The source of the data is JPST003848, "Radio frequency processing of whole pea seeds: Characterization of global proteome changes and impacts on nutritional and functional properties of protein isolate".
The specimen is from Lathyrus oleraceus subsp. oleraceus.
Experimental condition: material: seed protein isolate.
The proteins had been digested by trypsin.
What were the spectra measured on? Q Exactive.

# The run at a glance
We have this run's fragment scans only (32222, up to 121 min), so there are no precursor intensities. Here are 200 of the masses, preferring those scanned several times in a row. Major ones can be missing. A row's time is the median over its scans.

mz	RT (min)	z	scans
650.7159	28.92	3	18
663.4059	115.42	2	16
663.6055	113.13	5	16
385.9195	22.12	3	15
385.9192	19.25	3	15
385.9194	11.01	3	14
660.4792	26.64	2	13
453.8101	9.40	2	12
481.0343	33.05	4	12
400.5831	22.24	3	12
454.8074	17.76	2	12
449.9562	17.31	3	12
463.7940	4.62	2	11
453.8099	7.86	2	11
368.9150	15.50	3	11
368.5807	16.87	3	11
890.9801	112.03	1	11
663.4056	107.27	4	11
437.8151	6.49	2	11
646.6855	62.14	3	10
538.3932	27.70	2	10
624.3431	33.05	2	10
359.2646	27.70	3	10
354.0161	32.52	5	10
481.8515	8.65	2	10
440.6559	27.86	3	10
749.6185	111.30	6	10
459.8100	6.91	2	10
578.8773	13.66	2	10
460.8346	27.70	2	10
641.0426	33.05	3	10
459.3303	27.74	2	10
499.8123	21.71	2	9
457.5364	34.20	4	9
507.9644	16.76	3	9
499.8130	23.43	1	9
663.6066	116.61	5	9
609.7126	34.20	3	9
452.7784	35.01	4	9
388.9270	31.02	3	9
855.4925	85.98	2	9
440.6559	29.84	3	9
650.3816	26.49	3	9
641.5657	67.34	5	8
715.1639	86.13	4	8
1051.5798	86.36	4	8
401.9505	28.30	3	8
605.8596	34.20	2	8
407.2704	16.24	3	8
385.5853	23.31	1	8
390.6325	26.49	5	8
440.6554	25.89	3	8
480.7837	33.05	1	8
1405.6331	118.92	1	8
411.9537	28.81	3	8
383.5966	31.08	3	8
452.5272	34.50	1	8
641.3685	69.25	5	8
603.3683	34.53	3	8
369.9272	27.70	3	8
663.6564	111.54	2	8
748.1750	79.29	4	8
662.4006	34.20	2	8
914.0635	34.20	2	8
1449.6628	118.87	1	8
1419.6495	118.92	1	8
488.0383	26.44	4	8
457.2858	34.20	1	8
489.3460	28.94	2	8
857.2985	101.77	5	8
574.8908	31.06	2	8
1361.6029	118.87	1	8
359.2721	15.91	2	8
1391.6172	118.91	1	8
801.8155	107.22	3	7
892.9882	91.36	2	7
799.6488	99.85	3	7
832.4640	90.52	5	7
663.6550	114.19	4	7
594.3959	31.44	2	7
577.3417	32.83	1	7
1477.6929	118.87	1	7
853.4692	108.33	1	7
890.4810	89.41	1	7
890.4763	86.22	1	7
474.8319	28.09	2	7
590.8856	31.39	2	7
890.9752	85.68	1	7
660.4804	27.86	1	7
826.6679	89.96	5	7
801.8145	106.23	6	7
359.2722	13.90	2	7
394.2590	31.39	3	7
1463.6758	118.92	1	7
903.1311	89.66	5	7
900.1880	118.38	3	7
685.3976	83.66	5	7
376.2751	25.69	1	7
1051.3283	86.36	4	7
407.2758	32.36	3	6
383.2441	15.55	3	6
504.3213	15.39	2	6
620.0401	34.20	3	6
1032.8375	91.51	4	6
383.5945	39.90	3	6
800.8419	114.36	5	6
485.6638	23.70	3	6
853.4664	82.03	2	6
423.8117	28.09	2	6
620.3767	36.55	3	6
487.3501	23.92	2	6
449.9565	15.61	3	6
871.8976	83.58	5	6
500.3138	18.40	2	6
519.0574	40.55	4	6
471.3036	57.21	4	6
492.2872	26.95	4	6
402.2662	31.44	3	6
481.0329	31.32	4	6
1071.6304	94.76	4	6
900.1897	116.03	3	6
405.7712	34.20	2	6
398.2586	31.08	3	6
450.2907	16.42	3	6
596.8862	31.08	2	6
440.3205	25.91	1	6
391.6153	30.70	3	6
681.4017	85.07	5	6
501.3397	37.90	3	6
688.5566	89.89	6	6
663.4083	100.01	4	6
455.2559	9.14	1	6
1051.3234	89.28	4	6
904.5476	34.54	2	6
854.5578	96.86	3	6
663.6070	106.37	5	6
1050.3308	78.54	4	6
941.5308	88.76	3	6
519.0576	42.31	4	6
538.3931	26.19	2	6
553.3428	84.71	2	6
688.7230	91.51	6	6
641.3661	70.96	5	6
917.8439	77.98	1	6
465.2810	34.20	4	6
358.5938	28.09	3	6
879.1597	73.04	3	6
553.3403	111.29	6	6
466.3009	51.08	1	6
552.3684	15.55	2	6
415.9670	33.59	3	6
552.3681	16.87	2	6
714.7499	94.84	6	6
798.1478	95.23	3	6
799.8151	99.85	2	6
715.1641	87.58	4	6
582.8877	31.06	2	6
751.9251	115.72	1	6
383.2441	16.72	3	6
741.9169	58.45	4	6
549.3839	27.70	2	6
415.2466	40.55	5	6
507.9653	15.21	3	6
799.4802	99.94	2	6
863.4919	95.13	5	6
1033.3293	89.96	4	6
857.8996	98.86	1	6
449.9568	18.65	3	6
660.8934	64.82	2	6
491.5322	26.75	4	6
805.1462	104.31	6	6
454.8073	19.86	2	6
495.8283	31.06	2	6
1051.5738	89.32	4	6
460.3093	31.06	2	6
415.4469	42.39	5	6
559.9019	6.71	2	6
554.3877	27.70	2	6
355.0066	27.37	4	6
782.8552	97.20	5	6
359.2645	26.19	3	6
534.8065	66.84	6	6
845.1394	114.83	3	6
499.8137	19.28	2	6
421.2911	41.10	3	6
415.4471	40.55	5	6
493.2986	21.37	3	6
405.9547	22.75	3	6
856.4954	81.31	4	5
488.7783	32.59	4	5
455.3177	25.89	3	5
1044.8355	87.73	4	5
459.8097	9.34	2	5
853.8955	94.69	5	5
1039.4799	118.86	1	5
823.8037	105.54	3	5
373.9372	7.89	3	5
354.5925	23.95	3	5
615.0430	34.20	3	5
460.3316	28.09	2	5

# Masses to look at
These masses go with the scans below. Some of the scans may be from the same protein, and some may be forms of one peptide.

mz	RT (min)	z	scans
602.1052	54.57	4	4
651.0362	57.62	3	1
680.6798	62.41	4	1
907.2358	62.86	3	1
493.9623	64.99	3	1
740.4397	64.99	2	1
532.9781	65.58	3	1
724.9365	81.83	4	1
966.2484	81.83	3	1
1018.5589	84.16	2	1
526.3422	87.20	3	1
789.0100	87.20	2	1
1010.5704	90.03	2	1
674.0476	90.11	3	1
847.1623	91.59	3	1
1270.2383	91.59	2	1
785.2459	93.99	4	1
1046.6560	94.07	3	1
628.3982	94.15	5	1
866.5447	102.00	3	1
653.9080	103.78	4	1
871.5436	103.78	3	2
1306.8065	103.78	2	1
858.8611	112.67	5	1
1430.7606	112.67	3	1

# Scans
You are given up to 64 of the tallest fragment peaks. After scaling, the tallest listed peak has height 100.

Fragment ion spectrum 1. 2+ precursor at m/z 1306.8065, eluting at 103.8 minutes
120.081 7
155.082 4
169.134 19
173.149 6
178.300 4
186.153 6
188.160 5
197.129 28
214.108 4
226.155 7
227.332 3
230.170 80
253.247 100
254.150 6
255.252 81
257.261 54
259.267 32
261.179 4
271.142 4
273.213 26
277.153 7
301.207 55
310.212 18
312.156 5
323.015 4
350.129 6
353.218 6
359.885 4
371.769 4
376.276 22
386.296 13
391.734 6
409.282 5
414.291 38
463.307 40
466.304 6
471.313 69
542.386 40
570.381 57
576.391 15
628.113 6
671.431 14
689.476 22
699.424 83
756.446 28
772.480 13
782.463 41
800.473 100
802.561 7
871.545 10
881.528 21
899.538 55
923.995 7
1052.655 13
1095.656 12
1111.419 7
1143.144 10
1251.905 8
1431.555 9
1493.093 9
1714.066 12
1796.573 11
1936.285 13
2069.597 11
Labelled peaks: 800.473 [b6], 699.424 [b5], 230.170 [intact tag], 471.313 [b3], 570.381 [b4], 301.207 [b1], 899.538 [b7], 782.463 [b6-18], 542.386 [a4], 463.307 [y2], 414.291 [b2], 197.129 [int VP], 273.213 [a1], 689.476 [y4], 376.276 [y1], 881.528 [b7-18], 169.134 [int VP-28], 310.212 [int PVL], 576.391 [y3], 671.431 [a5], 386.296 [a2], 1052.655 [y7], 772.480 [a6], 1714.066 [y14], 1095.656 [b9], 871.545 [a7], 802.561 [y5], 277.153 [int YL], 254.150 [int VGP], 466.304 [int PVLVG], 353.218 [int VGPV], 409.282 [int VPVL], 155.082 [int GP]
Proposed sequence: [TMT6plex]-ALGVETVPVLVGPVSYLLLSK[TMT6plex] (confidence 99%)
Source protein: 5-methyltetrahydropteroyltriglutamate--homocysteine S-methyltransferase (KIW84_032937, A0A068LJH6)

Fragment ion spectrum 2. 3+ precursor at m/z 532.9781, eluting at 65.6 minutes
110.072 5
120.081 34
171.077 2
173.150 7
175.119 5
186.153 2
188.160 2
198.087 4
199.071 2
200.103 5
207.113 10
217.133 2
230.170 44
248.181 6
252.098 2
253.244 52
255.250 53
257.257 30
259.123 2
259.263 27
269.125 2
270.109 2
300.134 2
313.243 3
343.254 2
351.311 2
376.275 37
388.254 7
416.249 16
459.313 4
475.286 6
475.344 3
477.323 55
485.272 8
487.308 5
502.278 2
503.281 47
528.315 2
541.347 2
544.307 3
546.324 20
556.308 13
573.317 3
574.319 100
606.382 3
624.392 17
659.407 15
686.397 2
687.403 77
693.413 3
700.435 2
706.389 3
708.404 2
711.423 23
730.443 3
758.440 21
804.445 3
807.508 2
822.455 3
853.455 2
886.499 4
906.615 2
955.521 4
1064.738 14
Labelled peaks: 574.319 [b3], 687.403 [b4], 477.323 [y2], 503.281 [b2], 230.170 [intact tag], 376.275 [y1], 120.081 [imm F], 711.423 [y4], 758.440 [b5], 546.324 [a3], 624.392 [y3], 416.249 [b1], 659.407 [a4], 556.308 [b3-18], 485.272 [b2-18], 388.254 [a1], 475.286 [a2], 200.103 [int AQ], 955.521 [b7-18], 459.313 [y2-18], 886.499 [b6], 822.455 [y5-17], 693.413 [y4-18], 606.382 [y3-18], 730.443 [a5]
Proposed sequence: [TMT6plex]-WSALAQSFTK[TMT6plex] (confidence 99%)
Source protein: 5-methyltetrahydropteroyltriglutamate--homocysteine S-methyltransferase (KIW84_032937, A0A068LJH6)

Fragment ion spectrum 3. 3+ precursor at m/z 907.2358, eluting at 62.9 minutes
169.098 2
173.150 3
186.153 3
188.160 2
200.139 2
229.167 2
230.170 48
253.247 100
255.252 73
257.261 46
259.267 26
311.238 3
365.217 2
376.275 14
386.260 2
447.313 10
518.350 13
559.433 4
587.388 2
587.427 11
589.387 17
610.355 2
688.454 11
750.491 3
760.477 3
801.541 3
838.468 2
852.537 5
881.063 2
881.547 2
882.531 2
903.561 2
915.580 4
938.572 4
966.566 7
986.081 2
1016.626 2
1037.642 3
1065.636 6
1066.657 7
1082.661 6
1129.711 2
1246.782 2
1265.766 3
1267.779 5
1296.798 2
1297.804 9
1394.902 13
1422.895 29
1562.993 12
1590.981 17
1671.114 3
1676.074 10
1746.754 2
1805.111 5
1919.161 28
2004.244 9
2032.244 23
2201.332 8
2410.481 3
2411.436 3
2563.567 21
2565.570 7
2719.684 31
Labelled peaks: 230.170 [intact tag], 2719.684 [precursor], 1422.895 [b6], 1919.161 [b11], 2032.244 [b12], 589.387 [y4], 1590.981 [b8], 376.275 [y1], 518.350 [y3], 1394.902 [a6], 1562.993 [a8], 688.454 [y5], 587.427 [b1], 447.313 [y2], 2004.244 [a12], 1297.804 [y11], 966.566 [b4], 1065.636 [b5], 852.537 [b9^2], 1805.111 [b10], 938.572 [a4], 559.433 [a1], 915.580 [y7], 1037.642 [a5], 760.477 [b7^2], 801.541 [y6], 750.491 [b2], 1129.711 [y9], 610.355 [int PALTNL], 1016.626 [y8]
Proposed sequence: [TMT6plex]-K[TMT6plex]YSEVK[TMT6plex]PALTNLVAAAK[TMT6plex] (confidence 99%)
Source protein: 5-methyltetrahydropteroyltriglutamate--homocysteine S-methyltransferase (KIW84_032937, A0A068LJH6)

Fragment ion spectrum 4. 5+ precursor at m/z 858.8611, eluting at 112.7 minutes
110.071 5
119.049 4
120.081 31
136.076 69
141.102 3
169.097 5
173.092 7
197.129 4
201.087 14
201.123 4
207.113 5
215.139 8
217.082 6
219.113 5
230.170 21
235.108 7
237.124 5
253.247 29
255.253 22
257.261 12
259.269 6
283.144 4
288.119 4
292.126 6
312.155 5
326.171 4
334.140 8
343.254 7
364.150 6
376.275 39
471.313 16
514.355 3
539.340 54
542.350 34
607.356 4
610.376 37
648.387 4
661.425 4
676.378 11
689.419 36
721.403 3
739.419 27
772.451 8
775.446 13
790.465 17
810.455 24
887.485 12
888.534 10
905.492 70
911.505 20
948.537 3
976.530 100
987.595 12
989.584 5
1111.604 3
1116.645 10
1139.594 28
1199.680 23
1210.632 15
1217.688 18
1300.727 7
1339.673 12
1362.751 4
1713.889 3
Labelled peaks: 976.530 [b7], 905.492 [b6], 136.076 [imm Y], 539.340 [y2], 376.275 [y1], 610.376 [y3], 689.419 [b4], 542.350 [b3], 120.081 [imm F], 1139.594 [b8], 739.419 [y4], 810.455 [y5], 230.170 [intact tag], 911.505 [y6], 790.465 [b5], 471.313 [b2], 1210.632 [b9], 201.087 [int AE], 887.485 [b6-18], 1339.673 [b10], 215.139 [int LT], 772.451 [b5-18], 334.140 [int FAD], 235.108 [int AY], 343.254 [b1], 173.092 [int TA], 217.082 [int TD], 364.150 [int FTD], 169.097 [int PA], 219.113 [int AF], 207.113 [int AY-28], 110.071 [imm H], 201.123 [int LS], 197.129 [int LT-18], 288.119 [int TDA], 661.425 [a4], 514.355 [a3], 721.403 [y4-18], 948.537 [a7], 141.102 [int PA-28], 1111.604 [a8]
Proposed sequence: [TMT6plex]-LQAFTDAYAELTPALSGLHVLVETYFADLTAEAYK[TMT6plex] (confidence 90%)
Source protein: a variant or close relative of 5-methyltetrahydropteroyltriglutamate--homocysteine S-methyltransferase (KIW84_032937, A0A068LJH6)

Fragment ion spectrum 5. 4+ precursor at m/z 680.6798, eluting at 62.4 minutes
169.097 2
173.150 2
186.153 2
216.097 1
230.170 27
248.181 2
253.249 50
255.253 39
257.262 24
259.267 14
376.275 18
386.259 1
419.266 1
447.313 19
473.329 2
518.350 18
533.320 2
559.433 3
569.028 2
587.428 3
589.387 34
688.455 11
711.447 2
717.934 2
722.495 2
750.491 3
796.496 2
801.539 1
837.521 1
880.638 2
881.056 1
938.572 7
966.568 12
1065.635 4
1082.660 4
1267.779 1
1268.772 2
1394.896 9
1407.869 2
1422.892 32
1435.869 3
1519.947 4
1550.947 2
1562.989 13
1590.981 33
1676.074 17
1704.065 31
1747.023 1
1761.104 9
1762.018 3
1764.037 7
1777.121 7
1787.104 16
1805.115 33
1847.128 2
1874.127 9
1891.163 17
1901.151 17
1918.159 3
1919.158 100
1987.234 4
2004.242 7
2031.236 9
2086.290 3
Same neutral mass as scan 3, at another charge and at about the same time. Recurring here: that scan's b10, b11, y1, y2, y3, y4, y5 and y6.
Labelled peaks: 1919.158 [b11], 589.387 [y4], 1590.981 [b8], 1805.115 [b10], 1422.892 [b6], 1704.065 [b9], 230.170 [intact tag], 447.313 [y2], 518.350 [y3], 376.275 [y1], 1901.151 [b11-18], 1676.074 [a9], 1891.163 [a11], 1787.104 [b10-18], 1562.989 [a8], 966.568 [b4], 688.455 [y5], 1394.896 [a6], 938.572 [a4], 1777.121 [a10], 1519.947 [b7], 1065.635 [b5], 587.428 [b1], 750.491 [b2], 559.433 [a1], 533.320 [b5^2], 722.495 [a2], 169.097 [int PA], 419.266 [b3^2], 216.097 [int TN], 801.539 [y6], 837.521 [b3]
Proposed sequence: [TMT6plex]-K[TMT6plex]YSEVK[TMT6plex]PALTNLVAAAK[TMT6plex] (confidence 99%)
Source protein: 5-methyltetrahydropteroyltriglutamate--homocysteine S-methyltransferase (KIW84_032937, A0A068LJH6)

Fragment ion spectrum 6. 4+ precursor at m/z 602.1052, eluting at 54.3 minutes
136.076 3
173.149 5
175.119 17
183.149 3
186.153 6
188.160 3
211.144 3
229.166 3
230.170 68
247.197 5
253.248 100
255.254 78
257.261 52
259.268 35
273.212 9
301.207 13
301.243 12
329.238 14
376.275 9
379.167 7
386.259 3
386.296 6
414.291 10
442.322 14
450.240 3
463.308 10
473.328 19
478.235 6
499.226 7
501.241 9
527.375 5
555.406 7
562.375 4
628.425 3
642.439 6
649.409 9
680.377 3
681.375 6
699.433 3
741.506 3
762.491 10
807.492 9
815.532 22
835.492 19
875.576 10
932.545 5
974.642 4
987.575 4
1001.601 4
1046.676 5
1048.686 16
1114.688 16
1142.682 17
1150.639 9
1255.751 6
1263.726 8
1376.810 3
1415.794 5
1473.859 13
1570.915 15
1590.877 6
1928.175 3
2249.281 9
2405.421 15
Labelled peaks: 230.170 [intact tag], 815.532 [y5], 835.492 [b3], 473.328 [y2], 1142.682 [b6], 1114.688 [a6], 1570.915 [y12], 1473.859 [y11], 807.492 [a3], 1150.639 [y8], 376.275 [y1], 1263.726 [y9], 379.167 [b1], 1590.877 [b10], 478.235 [b2], 932.545 [b4], 987.575 [y7], 136.076 [imm Y], 699.433 [y4-17], 450.240 [a2], 1928.175 [y13], 1376.810 [y10]
Proposed sequence: [+229.1629]-C[+45.9877]VK[+229.1629]PPIIYGDVSRPK[+229.1629] (confidence 90%)
Source protein: 5-methyltetrahydropteroyltriglutamate--homocysteine S-methyltransferase (KIW84_032937, A0A068LJH6)
Probably mixed in: [TMT6plex]-VLLSVSK[TMT6plex] (2+), giving 442.322 [b2], 463.308 [y2], 555.406 [b3], 562.375 [y3], 642.439 [b4], 649.409 [y4], 741.506 [b5], 762.491 [y5], 875.576 [y6]

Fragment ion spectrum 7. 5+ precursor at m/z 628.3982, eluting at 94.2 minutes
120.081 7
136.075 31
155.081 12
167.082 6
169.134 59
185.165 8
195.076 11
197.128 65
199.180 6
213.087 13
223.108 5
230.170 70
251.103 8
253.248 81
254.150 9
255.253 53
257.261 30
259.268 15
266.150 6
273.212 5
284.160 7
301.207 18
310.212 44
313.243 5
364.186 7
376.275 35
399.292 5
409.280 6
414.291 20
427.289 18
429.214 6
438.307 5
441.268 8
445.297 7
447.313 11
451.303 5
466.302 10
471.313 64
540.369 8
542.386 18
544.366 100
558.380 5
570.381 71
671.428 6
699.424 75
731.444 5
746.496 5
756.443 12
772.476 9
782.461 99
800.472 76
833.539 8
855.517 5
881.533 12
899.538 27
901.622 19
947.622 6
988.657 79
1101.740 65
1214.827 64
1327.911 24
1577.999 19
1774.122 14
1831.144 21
Against scan 1, the neutral mass is about 525.36 Da heavier. Shared peaks include scan 1's b1, b2, b3, b4, b5, b6, b7 and y1. Shifted by that mass: that scan's y2 to 988.657 (y5 here), y3 to 1101.740 (y6 here), y4 to 1214.827 (y7 here), y5 to 1327.911 (y8 here), y7 to 1577.999 (y10 here).
Labelled peaks: 544.366 [y3], 782.461 [b6-18], 988.657 [y5], 800.472 [b6], 699.424 [b5], 570.381 [b4], 230.170 [intact tag], 1101.740 [y6], 197.128 [int VP], 1214.827 [y7], 471.313 [b3], 169.134 [int VP-28], 310.212 [int PVL], 376.275 [y1], 136.075 [imm Y], 899.538 [b7], 1327.911 [y8], 1831.144 [y13], 414.291 [b2], 1577.999 [y10], 901.622 [y4], 542.386 [a4], 427.289 [int LLLS], 301.207 [b1], 1774.122 [y12], 881.533 [b7-18], 155.081 [int GP], 447.313 [y2], 466.302 [int PVLVG], 772.476 [a6], 254.150 [int VGP], 540.369 [int LSK[TMT6plex]-18], 251.103 [int SY], 364.186 [int SYL], 445.297 [int SK[TMT6plex]], 284.160 [int PVS], 409.280 [int VPVL], 671.428 [a5], 266.150 [int PVS-18], 273.212 [a1], 223.108 [int SY-28], 558.380 [int LSK[TMT6plex]]
Proposed sequence: [TMT6plex]-ALGVETVPVLVGPVSYLLLSK[TMT6plex]PAK[TMT6plex] (confidence 99%)
Source protein: 5-methyltetrahydropteroyltriglutamate--homocysteine S-methyltransferase (KIW84_032937, A0A068LJH6)

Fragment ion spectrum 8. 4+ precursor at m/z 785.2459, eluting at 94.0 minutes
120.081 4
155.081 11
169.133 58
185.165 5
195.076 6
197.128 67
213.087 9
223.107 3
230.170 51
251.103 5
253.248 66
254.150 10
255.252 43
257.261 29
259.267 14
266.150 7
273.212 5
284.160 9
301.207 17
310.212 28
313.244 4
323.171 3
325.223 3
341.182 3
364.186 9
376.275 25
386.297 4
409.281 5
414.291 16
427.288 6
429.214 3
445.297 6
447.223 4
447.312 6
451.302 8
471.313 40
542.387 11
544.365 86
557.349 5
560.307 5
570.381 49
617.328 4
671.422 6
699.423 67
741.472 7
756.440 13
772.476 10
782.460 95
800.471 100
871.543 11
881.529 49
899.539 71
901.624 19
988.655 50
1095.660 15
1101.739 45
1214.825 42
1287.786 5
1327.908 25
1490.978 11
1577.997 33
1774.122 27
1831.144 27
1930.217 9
The same neutral mass as scan 7, in a different charge state and at about the same time. Recurring here: that scan's y4, y5, y6, y7, y8, y10, y12 and y13.
Labelled peaks: 800.471 [b6], 782.460 [b6-18], 544.365 [y3], 899.539 [b7], 699.423 [b5], 197.128 [int VP], 169.133 [int VP-28], 230.170 [intact tag], 988.655 [y5], 881.529 [b7-18], 570.381 [b4], 1101.739 [y6], 1214.825 [y7], 471.313 [b3], 1577.997 [y10], 310.212 [int PVL], 1774.122 [y12], 1831.144 [y13], 376.275 [y1], 1327.908 [y8], 901.624 [y4], 301.207 [b1], 414.291 [b2], 1095.660 [b9], 1490.978 [y9], 542.387 [a4], 871.543 [a7], 155.081 [int GP], 772.476 [a6], 254.150 [int VGP], 1930.217 [y14], 364.186 [int SYL], 284.160 [int PVS], 266.150 [int PVS-18], 427.288 [int LLLS], 445.297 [int SK[TMT6plex]], 447.312 [y2], 251.103 [int SY], 409.281 [int VPVL], 560.307 [int PVSYL], 273.212 [a1], 447.223 [int PVSY], 386.297 [a2], 341.182 [int GPVS], 223.107 [int SY-28]
Proposed sequence: [TMT6plex]-ALGVETVPVLVGPVSYLLLSK[TMT6plex]PAK[TMT6plex] (confidence 99%)
Source protein: 5-methyltetrahydropteroyltriglutamate--homocysteine S-methyltransferase (KIW84_032937, A0A068LJH6)

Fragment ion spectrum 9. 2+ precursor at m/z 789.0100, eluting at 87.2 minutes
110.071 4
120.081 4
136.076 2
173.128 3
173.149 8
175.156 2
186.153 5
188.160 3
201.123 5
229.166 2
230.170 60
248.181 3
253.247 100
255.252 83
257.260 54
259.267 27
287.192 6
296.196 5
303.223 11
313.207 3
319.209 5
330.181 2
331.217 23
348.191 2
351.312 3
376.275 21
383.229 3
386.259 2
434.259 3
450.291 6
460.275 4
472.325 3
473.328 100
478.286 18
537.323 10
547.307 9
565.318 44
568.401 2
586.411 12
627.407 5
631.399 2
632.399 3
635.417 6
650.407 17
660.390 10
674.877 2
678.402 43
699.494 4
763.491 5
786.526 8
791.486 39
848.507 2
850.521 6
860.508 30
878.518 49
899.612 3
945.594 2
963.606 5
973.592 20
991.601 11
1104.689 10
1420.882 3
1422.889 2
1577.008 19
Labelled peaks: 473.328 [y2], 230.170 [intact tag], 878.518 [b6], 565.318 [b3], 678.402 [b4], 791.486 [b5], 860.508 [b6-18], 331.217 [b1], 376.275 [y1], 973.592 [b7-18], 1577.008 [precursor], 478.286 [b2], 650.407 [a4], 586.411 [y3], 991.601 [b7], 303.223 [a1], 537.323 [a3], 660.390 [b4-18], 1104.689 [b8], 547.307 [b3-18], 786.526 [y5], 450.291 [a2], 850.521 [a6], 763.491 [a5], 963.606 [a7], 201.123 [int SL], 120.081 [imm F], 460.275 [b2-18], 699.494 [y4], 899.612 [y6], 173.128 [int SL-28], 348.191 [int FSL], 330.181 [int FSL-18], 568.401 [y3-18]
Proposed sequence: [TMT6plex]-TFSLLSLLPK[TMT6plex] (confidence 99%)
Source protein: 5-methyltetrahydropteroyltriglutamate--homocysteine S-methyltransferase (KIW84_032937, A0A068LJH6)

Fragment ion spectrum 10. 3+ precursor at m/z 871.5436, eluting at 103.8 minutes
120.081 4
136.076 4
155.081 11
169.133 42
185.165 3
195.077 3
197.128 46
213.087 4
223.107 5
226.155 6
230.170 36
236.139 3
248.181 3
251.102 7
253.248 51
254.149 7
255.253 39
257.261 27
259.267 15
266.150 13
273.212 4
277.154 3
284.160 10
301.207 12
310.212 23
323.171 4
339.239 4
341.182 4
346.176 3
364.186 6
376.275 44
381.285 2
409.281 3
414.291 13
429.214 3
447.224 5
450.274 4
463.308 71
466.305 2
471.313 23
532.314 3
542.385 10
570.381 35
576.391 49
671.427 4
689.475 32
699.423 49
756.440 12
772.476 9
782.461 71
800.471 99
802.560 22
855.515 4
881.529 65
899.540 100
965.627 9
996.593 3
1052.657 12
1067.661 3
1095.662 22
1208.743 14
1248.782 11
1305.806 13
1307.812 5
Same neutral mass as scan 1, at another charge and at about the same time. Shared peaks include that scan's b7, b9, y1, y2, y3, y4, y5 and y7.
Labelled peaks: 899.540 [b7], 800.471 [b6], 463.308 [y2], 782.461 [b6-18], 881.529 [b7-18], 576.391 [y3], 699.423 [b5], 197.128 [int VP], 376.275 [y1], 169.133 [int VP-28], 230.170 [intact tag], 570.381 [b4], 689.475 [y4], 471.313 [b3], 310.212 [int PVL], 802.560 [y5], 1095.662 [b9], 1208.743 [b10], 1305.806 [y10], 266.150 [int PVS-18], 414.291 [b2], 1052.657 [y7], 301.207 [b1], 1248.782 [y9], 155.081 [int GP], 542.385 [a4], 284.160 [int PVS], 965.627 [y6], 772.476 [a6], 254.149 [int VGP], 251.102 [int SY], 364.186 [int SYL], 1307.812 [b11], 447.224 [int PVSY], 223.107 [int SY-28], 671.427 [a5], 273.212 [a1], 136.076 [imm Y], 341.182 [int GPVS], 277.154 [int YL], 996.593 [b8], 409.281 [int VPVL], 1067.661 [a9], 346.176 [int SYL-18], 466.305 [int PVLVG]
Proposed sequence: [TMT6plex]-ALGVETVPVLVGPVSYLLLSK[TMT6plex] (confidence 99%)
Source protein: 5-methyltetrahydropteroyltriglutamate--homocysteine S-methyltransferase (KIW84_032937, A0A068LJH6)

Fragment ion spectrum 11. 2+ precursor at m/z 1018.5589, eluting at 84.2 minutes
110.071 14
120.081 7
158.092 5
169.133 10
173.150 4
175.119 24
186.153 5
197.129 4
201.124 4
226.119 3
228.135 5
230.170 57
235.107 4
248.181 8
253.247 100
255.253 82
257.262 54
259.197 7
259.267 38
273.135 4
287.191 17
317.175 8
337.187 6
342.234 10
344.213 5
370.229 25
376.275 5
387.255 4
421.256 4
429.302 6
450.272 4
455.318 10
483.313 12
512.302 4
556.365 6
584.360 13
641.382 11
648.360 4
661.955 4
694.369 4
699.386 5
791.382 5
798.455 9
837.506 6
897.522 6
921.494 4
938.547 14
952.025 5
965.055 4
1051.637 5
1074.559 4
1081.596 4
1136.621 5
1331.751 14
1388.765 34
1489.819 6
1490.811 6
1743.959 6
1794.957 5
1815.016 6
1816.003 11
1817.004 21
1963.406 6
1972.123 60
Labelled peaks: 230.170 [intact tag], 1388.765 [y12], 370.229 [b2-64], 175.119 [y1], 287.191 [b1], 938.547 [b8-64], 1331.751 [y11], 584.360 [b4-64], 483.313 [b3-64], 641.382 [b5-64], 259.197 [a1], 120.081 [imm F], 1490.811 [y13 iso1], 1489.819 [y13], 837.506 [b7-64], 1051.637 [b9-64], 158.092 [y1-17], 791.382 [y6-17], 648.360 [b4], 694.369 [y5], 921.494 [y7], 421.256 [y3]
Proposed sequence: [TMT6plex]-GM[Oxidation]LTGPVTILNWSFVR (confidence 99%)
Source protein: 5-methyltetrahydropteroyltriglutamate--homocysteine S-methyltransferase (KIW84_032937, A0A068LJH6)

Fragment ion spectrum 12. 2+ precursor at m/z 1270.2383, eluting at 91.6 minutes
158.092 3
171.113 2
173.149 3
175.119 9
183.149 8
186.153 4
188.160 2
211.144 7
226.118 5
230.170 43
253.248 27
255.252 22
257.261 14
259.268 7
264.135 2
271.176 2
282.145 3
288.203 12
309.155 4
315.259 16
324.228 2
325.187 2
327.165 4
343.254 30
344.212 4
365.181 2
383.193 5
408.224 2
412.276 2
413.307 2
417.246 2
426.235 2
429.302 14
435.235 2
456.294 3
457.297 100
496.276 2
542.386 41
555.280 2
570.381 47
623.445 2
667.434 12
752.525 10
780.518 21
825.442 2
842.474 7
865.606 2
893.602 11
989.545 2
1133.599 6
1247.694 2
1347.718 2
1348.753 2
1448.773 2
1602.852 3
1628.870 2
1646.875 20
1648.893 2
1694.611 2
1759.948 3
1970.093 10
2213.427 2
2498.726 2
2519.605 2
Labelled peaks: 457.297 [b2], 570.381 [b3], 230.170 [intact tag], 542.386 [a3], 343.254 [b1], 780.518 [b5], 1646.875 [y15], 315.259 [a1], 429.302 [a2], 667.434 [b4], 288.203 [y2], 893.602 [b6], 752.525 [a5], 1970.093 [y18], 175.119 [y1], 183.149 [int LP-28], 842.474 [y7], 211.144 [int LP], 1133.599 [y10], 226.118 [int PQ], 309.155 [int PQT-18], 327.165 [int PQT], 1759.948 [y16], 158.092 [y1-17], 865.606 [a6], 325.187 [int NLP], 989.545 [y8], 324.228 [int LPI], 426.235 [int PQTV], 1448.773 [y13], 825.442 [y7-17], 1628.870 [y15-18], 555.280 [int PQTVE], 171.113 [int IG], 271.176 [y2-17], 1347.718 [y12], 417.246 [y3]
Proposed sequence: [TMT6plex]-LNLPILPTTTIGSFPQTVELR (confidence 99%)
Source protein: 5-methyltetrahydropteroyltriglutamate--homocysteine S-methyltransferase (KIW84_032937, A0A068LJH6)

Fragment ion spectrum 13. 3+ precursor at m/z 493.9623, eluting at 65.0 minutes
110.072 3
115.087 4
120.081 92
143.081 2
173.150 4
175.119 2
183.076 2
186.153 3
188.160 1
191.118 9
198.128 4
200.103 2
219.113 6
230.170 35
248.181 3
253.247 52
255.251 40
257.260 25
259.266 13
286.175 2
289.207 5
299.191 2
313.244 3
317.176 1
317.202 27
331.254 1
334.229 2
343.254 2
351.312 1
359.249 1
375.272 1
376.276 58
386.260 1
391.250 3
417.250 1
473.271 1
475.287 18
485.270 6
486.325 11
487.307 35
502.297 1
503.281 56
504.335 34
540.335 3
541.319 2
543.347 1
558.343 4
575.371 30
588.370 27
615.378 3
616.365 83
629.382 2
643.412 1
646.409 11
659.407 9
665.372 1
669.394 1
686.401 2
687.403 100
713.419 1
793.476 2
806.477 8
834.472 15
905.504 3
Labelled peaks: 687.403 [b4], 120.081 [imm F], 616.365 [b3], 376.276 [y1], 503.281 [b2], 230.170 [intact tag], 487.307 [y2-17], 504.335 [y2], 575.371 [y3], 317.202 [b1], 588.370 [a3], 475.287 [a2], 834.472 [b5], 646.409 [y4], 486.325 [y2-18], 191.118 [int AF-28], 659.407 [a4], 806.477 [a5], 219.113 [int AF], 485.270 [b2-18], 289.207 [a1], 115.087 [int AA-28], 558.343 [y3-17], 905.504 [b6], 143.081 [int AA], 629.382 [y4-17], 200.103 [int AQ], 793.476 [y5], 359.249 [y1-17], 669.394 [b4-18]
Proposed sequence: [TMT6plex]-SWLAFAAQK[TMT6plex] (confidence 99%)
Source protein: 5-methyltetrahydropteroyltriglutamate--homocysteine S-methyltransferase (KIW84_032937, A0A068LJH6)

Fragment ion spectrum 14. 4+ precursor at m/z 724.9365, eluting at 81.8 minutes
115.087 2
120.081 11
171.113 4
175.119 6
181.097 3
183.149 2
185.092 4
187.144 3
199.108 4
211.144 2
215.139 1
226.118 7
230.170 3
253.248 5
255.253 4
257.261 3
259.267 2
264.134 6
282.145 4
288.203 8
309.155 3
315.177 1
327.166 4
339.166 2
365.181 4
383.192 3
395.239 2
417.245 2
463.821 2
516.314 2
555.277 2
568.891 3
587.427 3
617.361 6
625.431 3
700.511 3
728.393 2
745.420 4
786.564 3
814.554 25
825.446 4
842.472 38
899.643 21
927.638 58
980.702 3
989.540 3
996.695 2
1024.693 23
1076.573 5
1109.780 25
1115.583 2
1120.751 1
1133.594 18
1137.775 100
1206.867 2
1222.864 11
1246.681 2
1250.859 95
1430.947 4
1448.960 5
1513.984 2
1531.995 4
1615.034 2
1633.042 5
Against scan 12, this peptide measures about 357.25 Da heavier. Shared peaks include that scan's y1, y2, y3, y7, y8 and y10. Moved by the same mass: scan 12's b1 to 700.511 (b2 here), b2 to 814.554 (b3 here), b3 to 927.638 (b4 here), b4 to 1024.693 (b5 here), b5 to 1137.775 (b6 here).
Labelled peaks: 1137.775 [b6], 1250.859 [b7], 927.638 [b4], 842.472 [y7], 814.554 [b3], 1109.780 [a6], 1024.693 [b5], 899.643 [a4], 1133.594 [y10], 1222.864 [a7], 120.081 [imm F], 288.203 [y2], 226.118 [int PQ], 617.361 [y5], 175.119 [y1], 1448.960 [b9], 1633.042 [b11-18], 1076.573 [y9], 327.166 [int PQT], 745.420 [y6], 171.113 [int IG], 199.108 [int PT], 825.446 [y7-17], 1430.947 [b9-18], 1531.995 [b10-18], 989.540 [y8], 309.155 [int PQT-18], 181.097 [int PT-18], 786.564 [a3], 187.144 [int TI-28], 587.427 [b1], 700.511 [b2], 230.170 [intact tag], 1246.681 [y11], 211.144 [int LP], 183.149 [int LP-28], 516.314 [y4], 728.393 [y6-17], 417.245 [y3], 1115.583 [y10-18], 555.277 [int PQTVE], 996.695 [a5], 1120.751 [b6-17], 215.139 [int TI]
Proposed sequence: [TMT6plex]-K[TMT6plex]LNLPILPTTTIGSFPQTVELR (confidence 99%)
Source protein: 5-methyltetrahydropteroyltriglutamate--homocysteine S-methyltransferase (KIW84_032937, A0A068LJH6)

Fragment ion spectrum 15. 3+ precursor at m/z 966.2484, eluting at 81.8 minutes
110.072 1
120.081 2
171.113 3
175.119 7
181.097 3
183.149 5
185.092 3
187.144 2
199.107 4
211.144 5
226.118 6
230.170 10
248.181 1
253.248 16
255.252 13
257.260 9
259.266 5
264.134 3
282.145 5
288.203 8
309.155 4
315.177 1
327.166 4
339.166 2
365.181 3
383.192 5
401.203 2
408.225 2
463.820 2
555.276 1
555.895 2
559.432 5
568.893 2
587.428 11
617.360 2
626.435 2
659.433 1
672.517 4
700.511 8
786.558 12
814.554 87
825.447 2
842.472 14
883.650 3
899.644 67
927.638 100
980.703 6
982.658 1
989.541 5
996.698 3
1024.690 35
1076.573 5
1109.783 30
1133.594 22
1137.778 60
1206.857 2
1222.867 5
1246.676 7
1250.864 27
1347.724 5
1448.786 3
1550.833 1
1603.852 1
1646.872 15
The same neutral mass as scan 14, in a different charge state and at about the same time. Recurring here: that scan's y1, y2, y5, y7, y8, y9, y10 and y11.
Labelled peaks: 927.638 [b4], 814.554 [b3], 899.644 [a4], 1137.778 [b6], 1024.690 [b5], 1109.783 [a6], 1250.864 [b7], 1133.594 [y10], 1646.872 [y15], 842.472 [y7], 786.558 [a3], 587.428 [b1], 230.170 [intact tag], 288.203 [y2], 700.511 [b2], 1246.676 [y11], 175.119 [y1], 226.118 [int PQ], 183.149 [int LP-28], 559.432 [a1], 1347.724 [y12], 211.144 [int LP], 1076.573 [y9], 1222.867 [a7], 989.541 [y8], 672.517 [a2], 327.166 [int PQT], 309.155 [int PQT-18], 199.107 [int PT], 181.097 [int PT-18], 171.113 [int IG], 1448.786 [y13], 996.698 [a5], 825.447 [y7-17], 120.081 [imm F], 617.360 [y5], 401.203 [int PTTT], 555.276 [int PQTVE]
Proposed sequence: [TMT6plex]-K[TMT6plex]LNLPILPTTTIGSFPQTVELR (confidence 99%)
Source protein: 5-methyltetrahydropteroyltriglutamate--homocysteine S-methyltransferase (KIW84_032937, A0A068LJH6)

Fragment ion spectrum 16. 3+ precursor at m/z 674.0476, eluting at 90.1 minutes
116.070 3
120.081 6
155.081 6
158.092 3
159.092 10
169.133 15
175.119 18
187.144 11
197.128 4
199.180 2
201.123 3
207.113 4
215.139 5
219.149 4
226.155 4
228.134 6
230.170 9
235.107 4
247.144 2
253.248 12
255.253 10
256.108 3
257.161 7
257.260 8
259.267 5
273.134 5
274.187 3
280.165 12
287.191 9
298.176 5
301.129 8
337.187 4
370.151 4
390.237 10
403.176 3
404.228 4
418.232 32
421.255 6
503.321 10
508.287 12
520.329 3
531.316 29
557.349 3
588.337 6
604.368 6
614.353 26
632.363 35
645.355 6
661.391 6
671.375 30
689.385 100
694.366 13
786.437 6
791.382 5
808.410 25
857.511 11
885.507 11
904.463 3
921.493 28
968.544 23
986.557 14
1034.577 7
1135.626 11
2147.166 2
Compared with scan 11, this peptide measures about 15.98 Da lighter. Shared peaks include that scan's b1, y1, y3, y5 and y7. Shifted by that mass: scan 11's b4 to 632.363.
Labelled peaks: 689.385 [b5], 632.363 [b4], 418.232 [b2], 671.375 [b5-18], 531.316 [b3], 921.493 [y7], 614.353 [b4-18], 808.410 [y6], 968.544 [b8-18], 175.119 [y1], 169.133 [int PV-28], 986.557 [b8], 694.366 [y5], 508.287 [y4], 280.165 [int PVT-18], 857.511 [a7], 187.144 [int LT-28], 885.507 [b7], 1135.626 [y9], 159.092 [imm W], 390.237 [a2], 503.321 [a3], 230.170 [intact tag], 287.191 [b1], 301.129 [int NW], 1034.577 [y8], 257.161 [y2-17], 155.081 [int GP], 120.081 [imm F], 786.437 [b6], 421.255 [y3], 661.391 [a5], 228.134 [int LN], 604.368 [a4], 791.382 [y6-17], 215.139 [int LT], 273.134 [int NW-28], 298.176 [int PVT], 235.107 [int SF], 197.128 [int PV], 404.228 [y3-17], 207.113 [int SF-28], 219.149 [int FV-28], 274.187 [y2], 904.463 [y7-17], 201.123 [int VT], 158.092 [y1-17], 247.144 [int FV]
Proposed sequence: [TMT6plex]-GMLTGPVTILNWSFVR (confidence 99%)
Source protein: 5-methyltetrahydropteroyltriglutamate--homocysteine S-methyltransferase (KIW84_032937, A0A068LJH6)

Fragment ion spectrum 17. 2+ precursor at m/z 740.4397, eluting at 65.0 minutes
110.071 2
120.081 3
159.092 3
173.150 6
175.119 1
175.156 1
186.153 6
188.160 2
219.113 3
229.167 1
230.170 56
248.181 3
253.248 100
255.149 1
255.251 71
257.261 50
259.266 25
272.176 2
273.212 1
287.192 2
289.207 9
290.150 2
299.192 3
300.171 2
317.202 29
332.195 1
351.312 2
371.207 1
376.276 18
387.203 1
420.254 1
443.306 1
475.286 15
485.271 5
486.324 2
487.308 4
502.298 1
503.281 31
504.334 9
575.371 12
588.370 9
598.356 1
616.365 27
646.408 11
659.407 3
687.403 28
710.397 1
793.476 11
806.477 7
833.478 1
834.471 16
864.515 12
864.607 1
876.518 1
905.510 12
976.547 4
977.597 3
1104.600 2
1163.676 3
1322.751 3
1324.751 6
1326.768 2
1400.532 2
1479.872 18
The same neutral mass as scan 13, in a different charge state and at about the same time. Recurring here: that scan's b4, b5, b6, y1, y2, y3, y4 and y5.
Labelled peaks: 230.170 [intact tag], 503.281 [b2], 317.202 [b1], 687.403 [b4], 616.365 [b3], 1479.872 [precursor], 376.276 [y1], 834.471 [b5], 475.286 [a2], 905.510 [b6], 575.371 [y3], 864.515 [y6], 646.408 [y4], 793.476 [y5], 588.370 [a3], 504.334 [y2], 289.207 [a1], 806.477 [a5], 485.271 [b2-18], 487.308 [y2-17], 976.547 [b7], 120.081 [imm F], 159.092 [imm W], 977.597 [y7], 659.407 [a4], 1163.676 [y8], 219.113 [int AF], 300.171 [int WL], 272.176 [int WL-28], 290.150 [int AFA], 486.324 [y2-18], 1104.600 [b8], 332.195 [int LAF], 598.356 [b3-18], 371.207 [int WLA]
Proposed sequence: [TMT6plex]-SWLAFAAQK[TMT6plex] (confidence 99%)
Source protein: 5-methyltetrahydropteroyltriglutamate--homocysteine S-methyltransferase (KIW84_032937, A0A068LJH6)

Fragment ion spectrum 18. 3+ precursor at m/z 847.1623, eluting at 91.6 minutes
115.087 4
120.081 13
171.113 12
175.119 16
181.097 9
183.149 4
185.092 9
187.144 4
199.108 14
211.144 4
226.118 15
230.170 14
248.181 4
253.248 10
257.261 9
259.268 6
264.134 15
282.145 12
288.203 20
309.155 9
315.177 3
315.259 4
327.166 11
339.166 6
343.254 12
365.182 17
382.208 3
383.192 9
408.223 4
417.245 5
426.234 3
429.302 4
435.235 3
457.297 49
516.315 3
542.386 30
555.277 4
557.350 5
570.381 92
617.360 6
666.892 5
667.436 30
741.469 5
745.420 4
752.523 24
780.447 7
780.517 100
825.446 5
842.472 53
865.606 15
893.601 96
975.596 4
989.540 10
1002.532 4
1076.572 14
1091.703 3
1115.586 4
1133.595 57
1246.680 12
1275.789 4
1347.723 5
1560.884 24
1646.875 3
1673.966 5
Same neutral mass as scan 12, in a different charge state and at about the same time. The peaks in common include scan 12's y1, y2, y3, y7, y8, y10, y12 and y15.
Labelled peaks: 780.517 [b5], 893.601 [b6], 570.381 [b3], 1133.595 [y10], 842.472 [y7], 457.297 [b2], 667.436 [b4], 542.386 [a3], 752.523 [a5], 288.203 [y2], 175.119 [y1], 865.606 [a6], 226.118 [int PQ], 199.108 [int PT], 230.170 [intact tag], 1076.572 [y9], 120.081 [imm F], 171.113 [int IG], 1246.680 [y11], 343.254 [b1], 327.166 [int PQT], 989.540 [y8], 181.097 [int PT-18], 309.155 [int PQT-18], 617.360 [y5], 1347.723 [y12], 417.245 [y3], 825.446 [y7-17], 1275.789 [b10-18], 315.259 [a1], 211.144 [int LP], 183.149 [int LP-28], 429.302 [a2], 1115.586 [y10-18], 745.420 [y6], 555.277 [int PQTVE], 1646.875 [y15], 426.234 [int PQTV], 1091.703 [b8], 516.315 [y4]
Proposed sequence: [TMT6plex]-LNLPILPTTTIGSFPQTVELR (confidence 99%)
Source protein: 5-methyltetrahydropteroyltriglutamate--homocysteine S-methyltransferase (KIW84_032937, A0A068LJH6)

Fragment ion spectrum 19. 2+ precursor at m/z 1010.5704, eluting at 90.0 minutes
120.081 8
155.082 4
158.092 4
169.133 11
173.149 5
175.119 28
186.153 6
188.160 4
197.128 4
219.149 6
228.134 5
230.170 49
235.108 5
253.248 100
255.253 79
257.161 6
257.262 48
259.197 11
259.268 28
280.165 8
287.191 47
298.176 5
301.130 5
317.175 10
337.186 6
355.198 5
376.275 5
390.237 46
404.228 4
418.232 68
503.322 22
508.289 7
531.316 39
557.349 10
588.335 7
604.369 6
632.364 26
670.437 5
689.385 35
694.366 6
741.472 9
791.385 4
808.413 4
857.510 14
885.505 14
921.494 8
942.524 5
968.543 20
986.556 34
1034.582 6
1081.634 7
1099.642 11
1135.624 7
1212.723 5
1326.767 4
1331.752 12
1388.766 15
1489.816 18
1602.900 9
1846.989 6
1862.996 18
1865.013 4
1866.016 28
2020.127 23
Same neutral mass as scan 16, in a different charge state and at about the same time. Recurring here: that scan's b8, y1, y4, y5, y6, y7, y8 and y9.
Labelled peaks: 418.232 [b2], 230.170 [intact tag], 287.191 [b1], 390.237 [a2], 531.316 [b3], 689.385 [b5], 986.556 [b8], 175.119 [y1], 632.364 [b4], 2020.127 [precursor], 503.322 [a3], 968.543 [b8-18], 1489.816 [y13], 1388.766 [y12], 857.510 [a7], 885.505 [b7], 1331.752 [y11], 169.133 [int PV-28], 259.197 [a1], 1099.642 [b9], 1602.900 [y14], 280.165 [int PVT-18], 120.081 [imm F], 921.494 [y7], 1081.634 [b9-18], 508.289 [y4], 1135.624 [y9], 257.161 [y2-17], 604.369 [a4], 694.366 [y5], 1034.582 [y8], 355.198 [int TGPV], 301.130 [int NW], 235.108 [int SF], 298.176 [int PVT], 228.134 [int LN], 1212.723 [b10], 155.082 [int GP], 197.128 [int PV], 808.413 [y6], 791.385 [y6-17], 404.228 [y3-17], 158.092 [y1-17], 1326.767 [b11]
Proposed sequence: [TMT6plex]-GMLTGPVTILNWSFVR (confidence 99%)
Source protein: 5-methyltetrahydropteroyltriglutamate--homocysteine S-methyltransferase (KIW84_032937, A0A068LJH6)

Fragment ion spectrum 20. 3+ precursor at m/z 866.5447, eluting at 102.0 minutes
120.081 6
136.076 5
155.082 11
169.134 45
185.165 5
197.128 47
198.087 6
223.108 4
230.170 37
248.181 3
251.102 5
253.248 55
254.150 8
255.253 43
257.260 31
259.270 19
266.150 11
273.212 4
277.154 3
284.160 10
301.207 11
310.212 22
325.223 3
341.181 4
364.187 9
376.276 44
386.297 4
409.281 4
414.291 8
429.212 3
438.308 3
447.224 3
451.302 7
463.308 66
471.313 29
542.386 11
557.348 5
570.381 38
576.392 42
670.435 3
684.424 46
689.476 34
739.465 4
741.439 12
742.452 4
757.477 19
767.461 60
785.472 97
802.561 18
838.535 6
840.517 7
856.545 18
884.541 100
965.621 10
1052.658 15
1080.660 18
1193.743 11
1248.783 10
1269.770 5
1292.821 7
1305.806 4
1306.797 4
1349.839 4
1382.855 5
Labelled peaks: 884.541 [b7], 785.472 [b6], 463.308 [y2], 767.461 [b6-18], 197.128 [int VP], 684.424 [b5], 169.134 [int VP-28], 376.276 [y1], 576.392 [y3], 570.381 [b4], 230.170 [intact tag], 689.476 [y4], 471.313 [b3], 310.212 [int PVL], 757.477 [a6], 1080.660 [b9], 856.545 [a7], 802.561 [y5], 1052.658 [y7], 1193.743 [b10], 266.150 [int PVS-18], 155.082 [int GP], 542.386 [a4], 301.207 [b1], 284.160 [int PVS], 1248.783 [y9], 965.621 [y6], 364.187 [int SYL], 414.291 [b2], 254.150 [int VGP], 1292.821 [b11], 136.076 [imm Y], 251.102 [int SY], 1349.839 [b12], 223.108 [int SY-28], 1305.806 [y10], 273.212 [a1], 386.297 [a2], 341.181 [int GPVS], 409.281 [int VPVL], 447.224 [int PVSY], 277.154 [int YL]
Proposed sequence: [TMT6plex]-ALGVNTVPVLVGPVSYLLLSK[TMT6plex] (confidence 99%)
Source protein: a variant or close relative of 5-methyltetrahydropteroyltriglutamate--homocysteine S-methyltransferase (KIW84_032937, A0A068LJH6)

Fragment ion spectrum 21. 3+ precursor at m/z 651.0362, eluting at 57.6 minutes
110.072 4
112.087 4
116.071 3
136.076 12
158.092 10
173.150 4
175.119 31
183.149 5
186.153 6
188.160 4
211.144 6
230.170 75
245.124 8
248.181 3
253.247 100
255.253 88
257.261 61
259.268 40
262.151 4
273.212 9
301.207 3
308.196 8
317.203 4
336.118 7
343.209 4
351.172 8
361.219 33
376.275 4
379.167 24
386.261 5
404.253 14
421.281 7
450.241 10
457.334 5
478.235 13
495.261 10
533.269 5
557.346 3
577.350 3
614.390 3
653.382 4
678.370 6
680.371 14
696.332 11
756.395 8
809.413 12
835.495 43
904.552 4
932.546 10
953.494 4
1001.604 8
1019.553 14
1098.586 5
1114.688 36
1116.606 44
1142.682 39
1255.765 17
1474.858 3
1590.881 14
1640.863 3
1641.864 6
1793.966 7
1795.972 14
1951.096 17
Compared with scan 6, this peptide measures about 454.30 Da lighter. Recurring here: that scan's b1, b2, b3, b4, b6 and b10. Moved by the same mass: that scan's y5 to 361.219 (y3 here), y7 to 533.269 (y5 here), y8 to 696.332 (y6 here), y9 to 809.413 (y7 here), y11 to 1019.553 (y9 here).
Labelled peaks: 230.170 [intact tag], 1116.606 [y10], 835.495 [b3], 1142.682 [b6], 1114.688 [a6], 361.219 [y3], 175.119 [y1], 379.167 [b1], 1255.765 [b7], 1951.096 [precursor], 1590.881 [b10], 1019.553 [y9], 478.235 [b2], 809.413 [y7], 136.076 [imm Y], 696.332 [y6], 158.092 [y1-17], 450.241 [a2], 932.546 [b4], 351.172 [a1], 308.196 [int PPI], 245.124 [y2-17], 336.118 [int YGD], 421.281 [int PPII], 533.269 [y5], 1098.586 [y10-18], 112.087 [imm R-17], 904.552 [a4], 262.151 [y2], 343.209 [y3-18]
Proposed sequence: [+229.1629]-C[+45.9877]VK[+229.1629]PPIIYGDVSR (confidence 90%)
Source protein: 5-methyltetrahydropteroyltriglutamate--homocysteine S-methyltransferase (KIW84_032937, A0A068LJH6)

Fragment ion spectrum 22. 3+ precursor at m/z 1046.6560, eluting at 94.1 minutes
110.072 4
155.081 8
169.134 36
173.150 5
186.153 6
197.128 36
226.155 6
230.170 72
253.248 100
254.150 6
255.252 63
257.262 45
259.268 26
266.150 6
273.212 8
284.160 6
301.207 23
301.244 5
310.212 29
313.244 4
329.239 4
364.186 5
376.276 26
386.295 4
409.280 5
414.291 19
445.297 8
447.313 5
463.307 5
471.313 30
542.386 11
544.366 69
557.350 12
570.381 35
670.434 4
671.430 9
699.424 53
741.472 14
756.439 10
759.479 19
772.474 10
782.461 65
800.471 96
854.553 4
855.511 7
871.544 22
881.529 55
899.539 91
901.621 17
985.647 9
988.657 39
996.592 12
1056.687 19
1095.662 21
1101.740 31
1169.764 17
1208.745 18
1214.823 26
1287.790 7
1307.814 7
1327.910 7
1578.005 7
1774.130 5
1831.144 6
Same neutral mass as scan 8, at another charge and at about the same time. Shared peaks include that scan's y4, y5, y6, y7, y8, y10, y12 and y13.
Labelled peaks: 800.471 [b6], 899.539 [b7], 230.170 [intact tag], 544.366 [y3], 782.461 [b6-18], 881.529 [b7-18], 699.424 [b5], 988.657 [y5], 197.128 [int VP], 169.134 [int VP-28], 570.381 [b4], 1101.740 [y6], 471.313 [b3], 310.212 [int PVL], 376.276 [y1], 1214.823 [y7], 301.207 [b1], 871.544 [a7], 1095.662 [b9], 414.291 [b2], 1208.745 [b10], 901.621 [y4], 996.592 [b8], 542.386 [a4], 772.474 [a6], 671.430 [a5], 273.212 [a1], 445.297 [int SK[TMT6plex]], 155.081 [int GP], 1327.910 [y8], 1578.005 [y10], 1307.814 [b11], 284.160 [int PVS], 254.150 [int VGP], 266.150 [int PVS-18], 1831.144 [y13], 409.280 [int VPVL], 447.313 [y2], 364.186 [int SYL], 1774.130 [y12], 386.295 [a2]
Proposed sequence: [TMT6plex]-ALGVETVPVLVGPVSYLLLSK[TMT6plex]PAK[TMT6plex] (confidence 99%)
Source protein: 5-methyltetrahydropteroyltriglutamate--homocysteine S-methyltransferase (KIW84_032937, A0A068LJH6)

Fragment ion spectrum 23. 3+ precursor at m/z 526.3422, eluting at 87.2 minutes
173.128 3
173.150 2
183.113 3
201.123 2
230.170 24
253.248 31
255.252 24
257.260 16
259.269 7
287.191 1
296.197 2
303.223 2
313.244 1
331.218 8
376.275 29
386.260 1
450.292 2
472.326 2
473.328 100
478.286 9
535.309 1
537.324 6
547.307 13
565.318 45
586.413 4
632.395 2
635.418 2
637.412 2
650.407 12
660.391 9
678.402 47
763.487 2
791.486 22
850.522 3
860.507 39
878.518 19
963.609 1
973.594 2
The same neutral mass as scan 9, in a different charge state and at about the same time. The peaks in common include that scan's b2, b3, b4, b5, b6, y1, y2 and y3.
Labelled peaks: 473.328 [y2], 678.402 [b4], 565.318 [b3], 860.507 [b6-18], 376.275 [y1], 230.170 [intact tag], 791.486 [b5], 878.518 [b6], 547.307 [b3-18], 650.407 [a4], 660.391 [b4-18], 478.286 [b2], 331.218 [b1], 537.324 [a3], 586.413 [y3], 850.522 [a6], 183.113 [int SL-18], 173.128 [int SL-28], 201.123 [int SL], 450.292 [a2], 763.487 [a5], 303.223 [a1], 973.594 [b7-18]
Proposed sequence: [TMT6plex]-TFSLLSLLPK[TMT6plex] (confidence 99%)
Source protein: 5-methyltetrahydropteroyltriglutamate--homocysteine S-methyltransferase (KIW84_032937, A0A068LJH6)

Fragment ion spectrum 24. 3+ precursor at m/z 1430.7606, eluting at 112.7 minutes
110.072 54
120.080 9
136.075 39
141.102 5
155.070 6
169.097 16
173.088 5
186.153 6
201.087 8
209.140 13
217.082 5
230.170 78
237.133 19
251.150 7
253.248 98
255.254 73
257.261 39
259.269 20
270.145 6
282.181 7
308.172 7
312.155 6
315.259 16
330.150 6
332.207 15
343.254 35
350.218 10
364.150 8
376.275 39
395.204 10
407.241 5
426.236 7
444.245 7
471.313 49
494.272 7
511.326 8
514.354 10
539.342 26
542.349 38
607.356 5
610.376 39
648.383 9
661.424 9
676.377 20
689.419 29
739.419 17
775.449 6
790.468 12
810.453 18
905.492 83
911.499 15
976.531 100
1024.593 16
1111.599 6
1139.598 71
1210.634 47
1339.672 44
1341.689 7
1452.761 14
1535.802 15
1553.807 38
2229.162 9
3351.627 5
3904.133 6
Same neutral mass as scan 4, in a different charge state and at about the same time. Shared peaks include scan 4's b9, b10, y1, y2, y3, y4, y5 and y6.
Labelled peaks: 976.531 [b7], 905.492 [b6], 230.170 [intact tag], 1139.598 [b8], 110.072 [imm H], 471.313 [b2], 1210.634 [b9], 1339.672 [b10], 136.075 [imm Y], 376.275 [y1], 610.376 [y3], 542.349 [b3], 1553.807 [b12], 343.254 [b1], 689.419 [b4], 539.342 [y2], 237.133 [int HV], 810.453 [y5], 739.419 [y4], 315.259 [a1], 1024.593 [y7], 169.097 [int PA], 1535.802 [b12-18], 911.499 [y6], 1452.761 [b11], 209.140 [int HV-28], 790.468 [b5], 514.354 [a3], 350.218 [int LHV], 395.204 [int SGLH], 661.424 [a4], 2229.162 [b19], 120.080 [imm F], 364.150 [int FTD], 201.087 [int AE], 308.172 [int GLH], 426.236 [int PALSG], 282.181 [int PAL], 251.150 [int LH], 270.145 [int TPA], 1111.599 [a8], 217.082 [int TD], 141.102 [int PA-28], 407.241 [int GLHV]
Proposed sequence: [TMT6plex]-LQAFTDAYAELTPALSGLHVLVETYFADLTAEAYK[TMT6plex] (confidence 98%)
Source protein: a variant or close relative of 5-methyltetrahydropteroyltriglutamate--homocysteine S-methyltransferase (KIW84_032937, A0A068LJH6)

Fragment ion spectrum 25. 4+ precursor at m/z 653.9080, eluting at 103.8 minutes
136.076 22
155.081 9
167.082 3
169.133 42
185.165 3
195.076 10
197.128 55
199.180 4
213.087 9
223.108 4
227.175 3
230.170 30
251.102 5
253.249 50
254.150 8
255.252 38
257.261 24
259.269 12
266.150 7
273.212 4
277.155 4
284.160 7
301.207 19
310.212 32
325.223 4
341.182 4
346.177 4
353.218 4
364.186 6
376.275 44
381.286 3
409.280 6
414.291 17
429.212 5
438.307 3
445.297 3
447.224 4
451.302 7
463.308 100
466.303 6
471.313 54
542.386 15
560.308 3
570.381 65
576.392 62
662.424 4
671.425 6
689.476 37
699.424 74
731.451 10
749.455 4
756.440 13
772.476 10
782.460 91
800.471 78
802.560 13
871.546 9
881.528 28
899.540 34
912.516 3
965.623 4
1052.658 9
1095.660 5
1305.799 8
The same neutral mass as scan 1, at another charge and at about the same time. Recurring here: that scan's b7, b9, y1, y2, y3, y4, y5 and y7.
Labelled peaks: 463.308 [y2], 782.460 [b6-18], 800.471 [b6], 699.424 [b5], 570.381 [b4], 576.392 [y3], 197.128 [int VP], 471.313 [b3], 376.275 [y1], 169.133 [int VP-28], 689.476 [y4], 899.540 [b7], 310.212 [int PVL], 230.170 [intact tag], 881.528 [b7-18], 136.076 [imm Y], 301.207 [b1], 414.291 [b2], 542.386 [a4], 802.560 [y5], 772.476 [a6], 155.081 [int GP], 871.546 [a7], 1052.658 [y7], 1305.799 [y10], 254.150 [int VGP], 284.160 [int PVS], 266.150 [int PVS-18], 671.425 [a5], 466.303 [int PVLVG], 364.186 [int SYL], 409.280 [int VPVL], 251.102 [int SY], 1095.660 [b9], 223.108 [int SY-28], 199.180 [int LL-28], 273.212 [a1], 346.177 [int SYL-18], 965.623 [y6], 353.218 [int VGPV], 447.224 [int PVSY], 341.182 [int GPVS], 277.155 [int YL], 445.297 [y2-18], 560.308 [int PVSYL], 227.175 [int LL]
Proposed sequence: [TMT6plex]-ALGVETVPVLVGPVSYLLLSK[TMT6plex] (confidence 99%)
Source protein: 5-methyltetrahydropteroyltriglutamate--homocysteine S-methyltransferase (KIW84_032937, A0A068LJH6)

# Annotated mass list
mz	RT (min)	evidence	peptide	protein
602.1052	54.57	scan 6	[+229.1629]-C[+45.9877]VK[+229.1629]PPIIYGDVSRPK[+229.1629]	5-methyltetrahydropteroyltriglutamate--homocysteine S-methyltransferase (A0A068LJH6)
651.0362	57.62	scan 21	[+229.1629]-C[+45.9877]VK[+229.1629]PPIIYGDVSR	5-methyltetrahydropteroyltriglutamate--homocysteine S-methyltransferase (A0A068LJH6)
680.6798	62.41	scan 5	[TMT6plex]-K[TMT6plex]YSEVK[TMT6plex]PALTNLVAAAK[TMT6plex]	5-methyltetrahydropteroyltriglutamate--homocysteine S-methyltransferase (A0A068LJH6)
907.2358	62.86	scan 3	[TMT6plex]-K[TMT6plex]YSEVK[TMT6plex]PALTNLVAAAK[TMT6plex]	5-methyltetrahydropteroyltriglutamate--homocysteine S-methyltransferase (A0A068LJH6)
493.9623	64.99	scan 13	[TMT6plex]-SWLAFAAQK[TMT6plex]	5-methyltetrahydropteroyltriglutamate--homocysteine S-methyltransferase (A0A068LJH6)
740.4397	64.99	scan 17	[TMT6plex]-SWLAFAAQK[TMT6plex]	5-methyltetrahydropteroyltriglutamate--homocysteine S-methyltransferase (A0A068LJH6)
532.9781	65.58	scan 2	[TMT6plex]-WSALAQSFTK[TMT6plex]	5-methyltetrahydropteroyltriglutamate--homocysteine S-methyltransferase (A0A068LJH6)
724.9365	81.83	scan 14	[TMT6plex]-K[TMT6plex]LNLPILPTTTIGSFPQTVELR	5-methyltetrahydropteroyltriglutamate--homocysteine S-methyltransferase (A0A068LJH6)
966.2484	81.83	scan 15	[TMT6plex]-K[TMT6plex]LNLPILPTTTIGSFPQTVELR	5-methyltetrahydropteroyltriglutamate--homocysteine S-methyltransferase (A0A068LJH6)
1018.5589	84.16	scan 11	[TMT6plex]-GM[Oxidation]LTGPVTILNWSFVR	5-methyltetrahydropteroyltriglutamate--homocysteine S-methyltransferase (A0A068LJH6)
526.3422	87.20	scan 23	[TMT6plex]-TFSLLSLLPK[TMT6plex]	5-methyltetrahydropteroyltriglutamate--homocysteine S-methyltransferase (A0A068LJH6)
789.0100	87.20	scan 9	[TMT6plex]-TFSLLSLLPK[TMT6plex]	5-methyltetrahydropteroyltriglutamate--homocysteine S-methyltransferase (A0A068LJH6)
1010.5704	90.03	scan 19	[TMT6plex]-GMLTGPVTILNWSFVR	5-methyltetrahydropteroyltriglutamate--homocysteine S-methyltransferase (A0A068LJH6)
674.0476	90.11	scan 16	[TMT6plex]-GMLTGPVTILNWSFVR	5-methyltetrahydropteroyltriglutamate--homocysteine S-methyltransferase (A0A068LJH6)
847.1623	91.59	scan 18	[TMT6plex]-LNLPILPTTTIGSFPQTVELR	5-methyltetrahydropteroyltriglutamate--homocysteine S-methyltransferase (A0A068LJH6)
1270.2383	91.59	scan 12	[TMT6plex]-LNLPILPTTTIGSFPQTVELR	5-methyltetrahydropteroyltriglutamate--homocysteine S-methyltransferase (A0A068LJH6)
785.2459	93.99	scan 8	[TMT6plex]-ALGVETVPVLVGPVSYLLLSK[TMT6plex]PAK[TMT6plex]	5-methyltetrahydropteroyltriglutamate--homocysteine S-methyltransferase (A0A068LJH6)
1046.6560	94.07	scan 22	[TMT6plex]-ALGVETVPVLVGPVSYLLLSK[TMT6plex]PAK[TMT6plex]	5-methyltetrahydropteroyltriglutamate--homocysteine S-methyltransferase (A0A068LJH6)
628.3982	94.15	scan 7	[TMT6plex]-ALGVETVPVLVGPVSYLLLSK[TMT6plex]PAK[TMT6plex]	5-methyltetrahydropteroyltriglutamate--homocysteine S-methyltransferase (A0A068LJH6)
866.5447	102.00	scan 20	[TMT6plex]-ALGVNTVPVLVGPVSYLLLSK[TMT6plex]	a variant or close relative of 5-methyltetrahydropteroyltriglutamate--homocysteine S-methyltransferase (A0A068LJH6)
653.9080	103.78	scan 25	[TMT6plex]-ALGVETVPVLVGPVSYLLLSK[TMT6plex]	5-methyltetrahydropteroyltriglutamate--homocysteine S-methyltransferase (A0A068LJH6)
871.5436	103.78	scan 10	[TMT6plex]-ALGVETVPVLVGPVSYLLLSK[TMT6plex]	5-methyltetrahydropteroyltriglutamate--homocysteine S-methyltransferase (A0A068LJH6)
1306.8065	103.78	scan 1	[TMT6plex]-ALGVETVPVLVGPVSYLLLSK[TMT6plex]	5-methyltetrahydropteroyltriglutamate--homocysteine S-methyltransferase (A0A068LJH6)
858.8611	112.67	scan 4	[TMT6plex]-LQAFTDAYAELTPALSGLHVLVETYFADLTAEAYK[TMT6plex]	a variant or close relative of 5-methyltetrahydropteroyltriglutamate--homocysteine S-methyltransferase (A0A068LJH6)
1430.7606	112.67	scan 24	[TMT6plex]-LQAFTDAYAELTPALSGLHVLVETYFADLTAEAYK[TMT6plex]	a variant or close relative of 5-methyltetrahydropteroyltriglutamate--homocysteine S-methyltransferase (A0A068LJH6)

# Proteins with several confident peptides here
- Scans 1, 2, 3, 4, 5, 6, 7, 8, 9, 10, 11, 12, 13, 14, 15, 16, 17, 18, 19, 20, 21, 22, 23, 24 and 25: 13 peptides of 5-methyltetrahydropteroyltriglutamate--homocysteine S-methyltransferase (KIW84_032937, A0A068LJH6) or of its close relatives.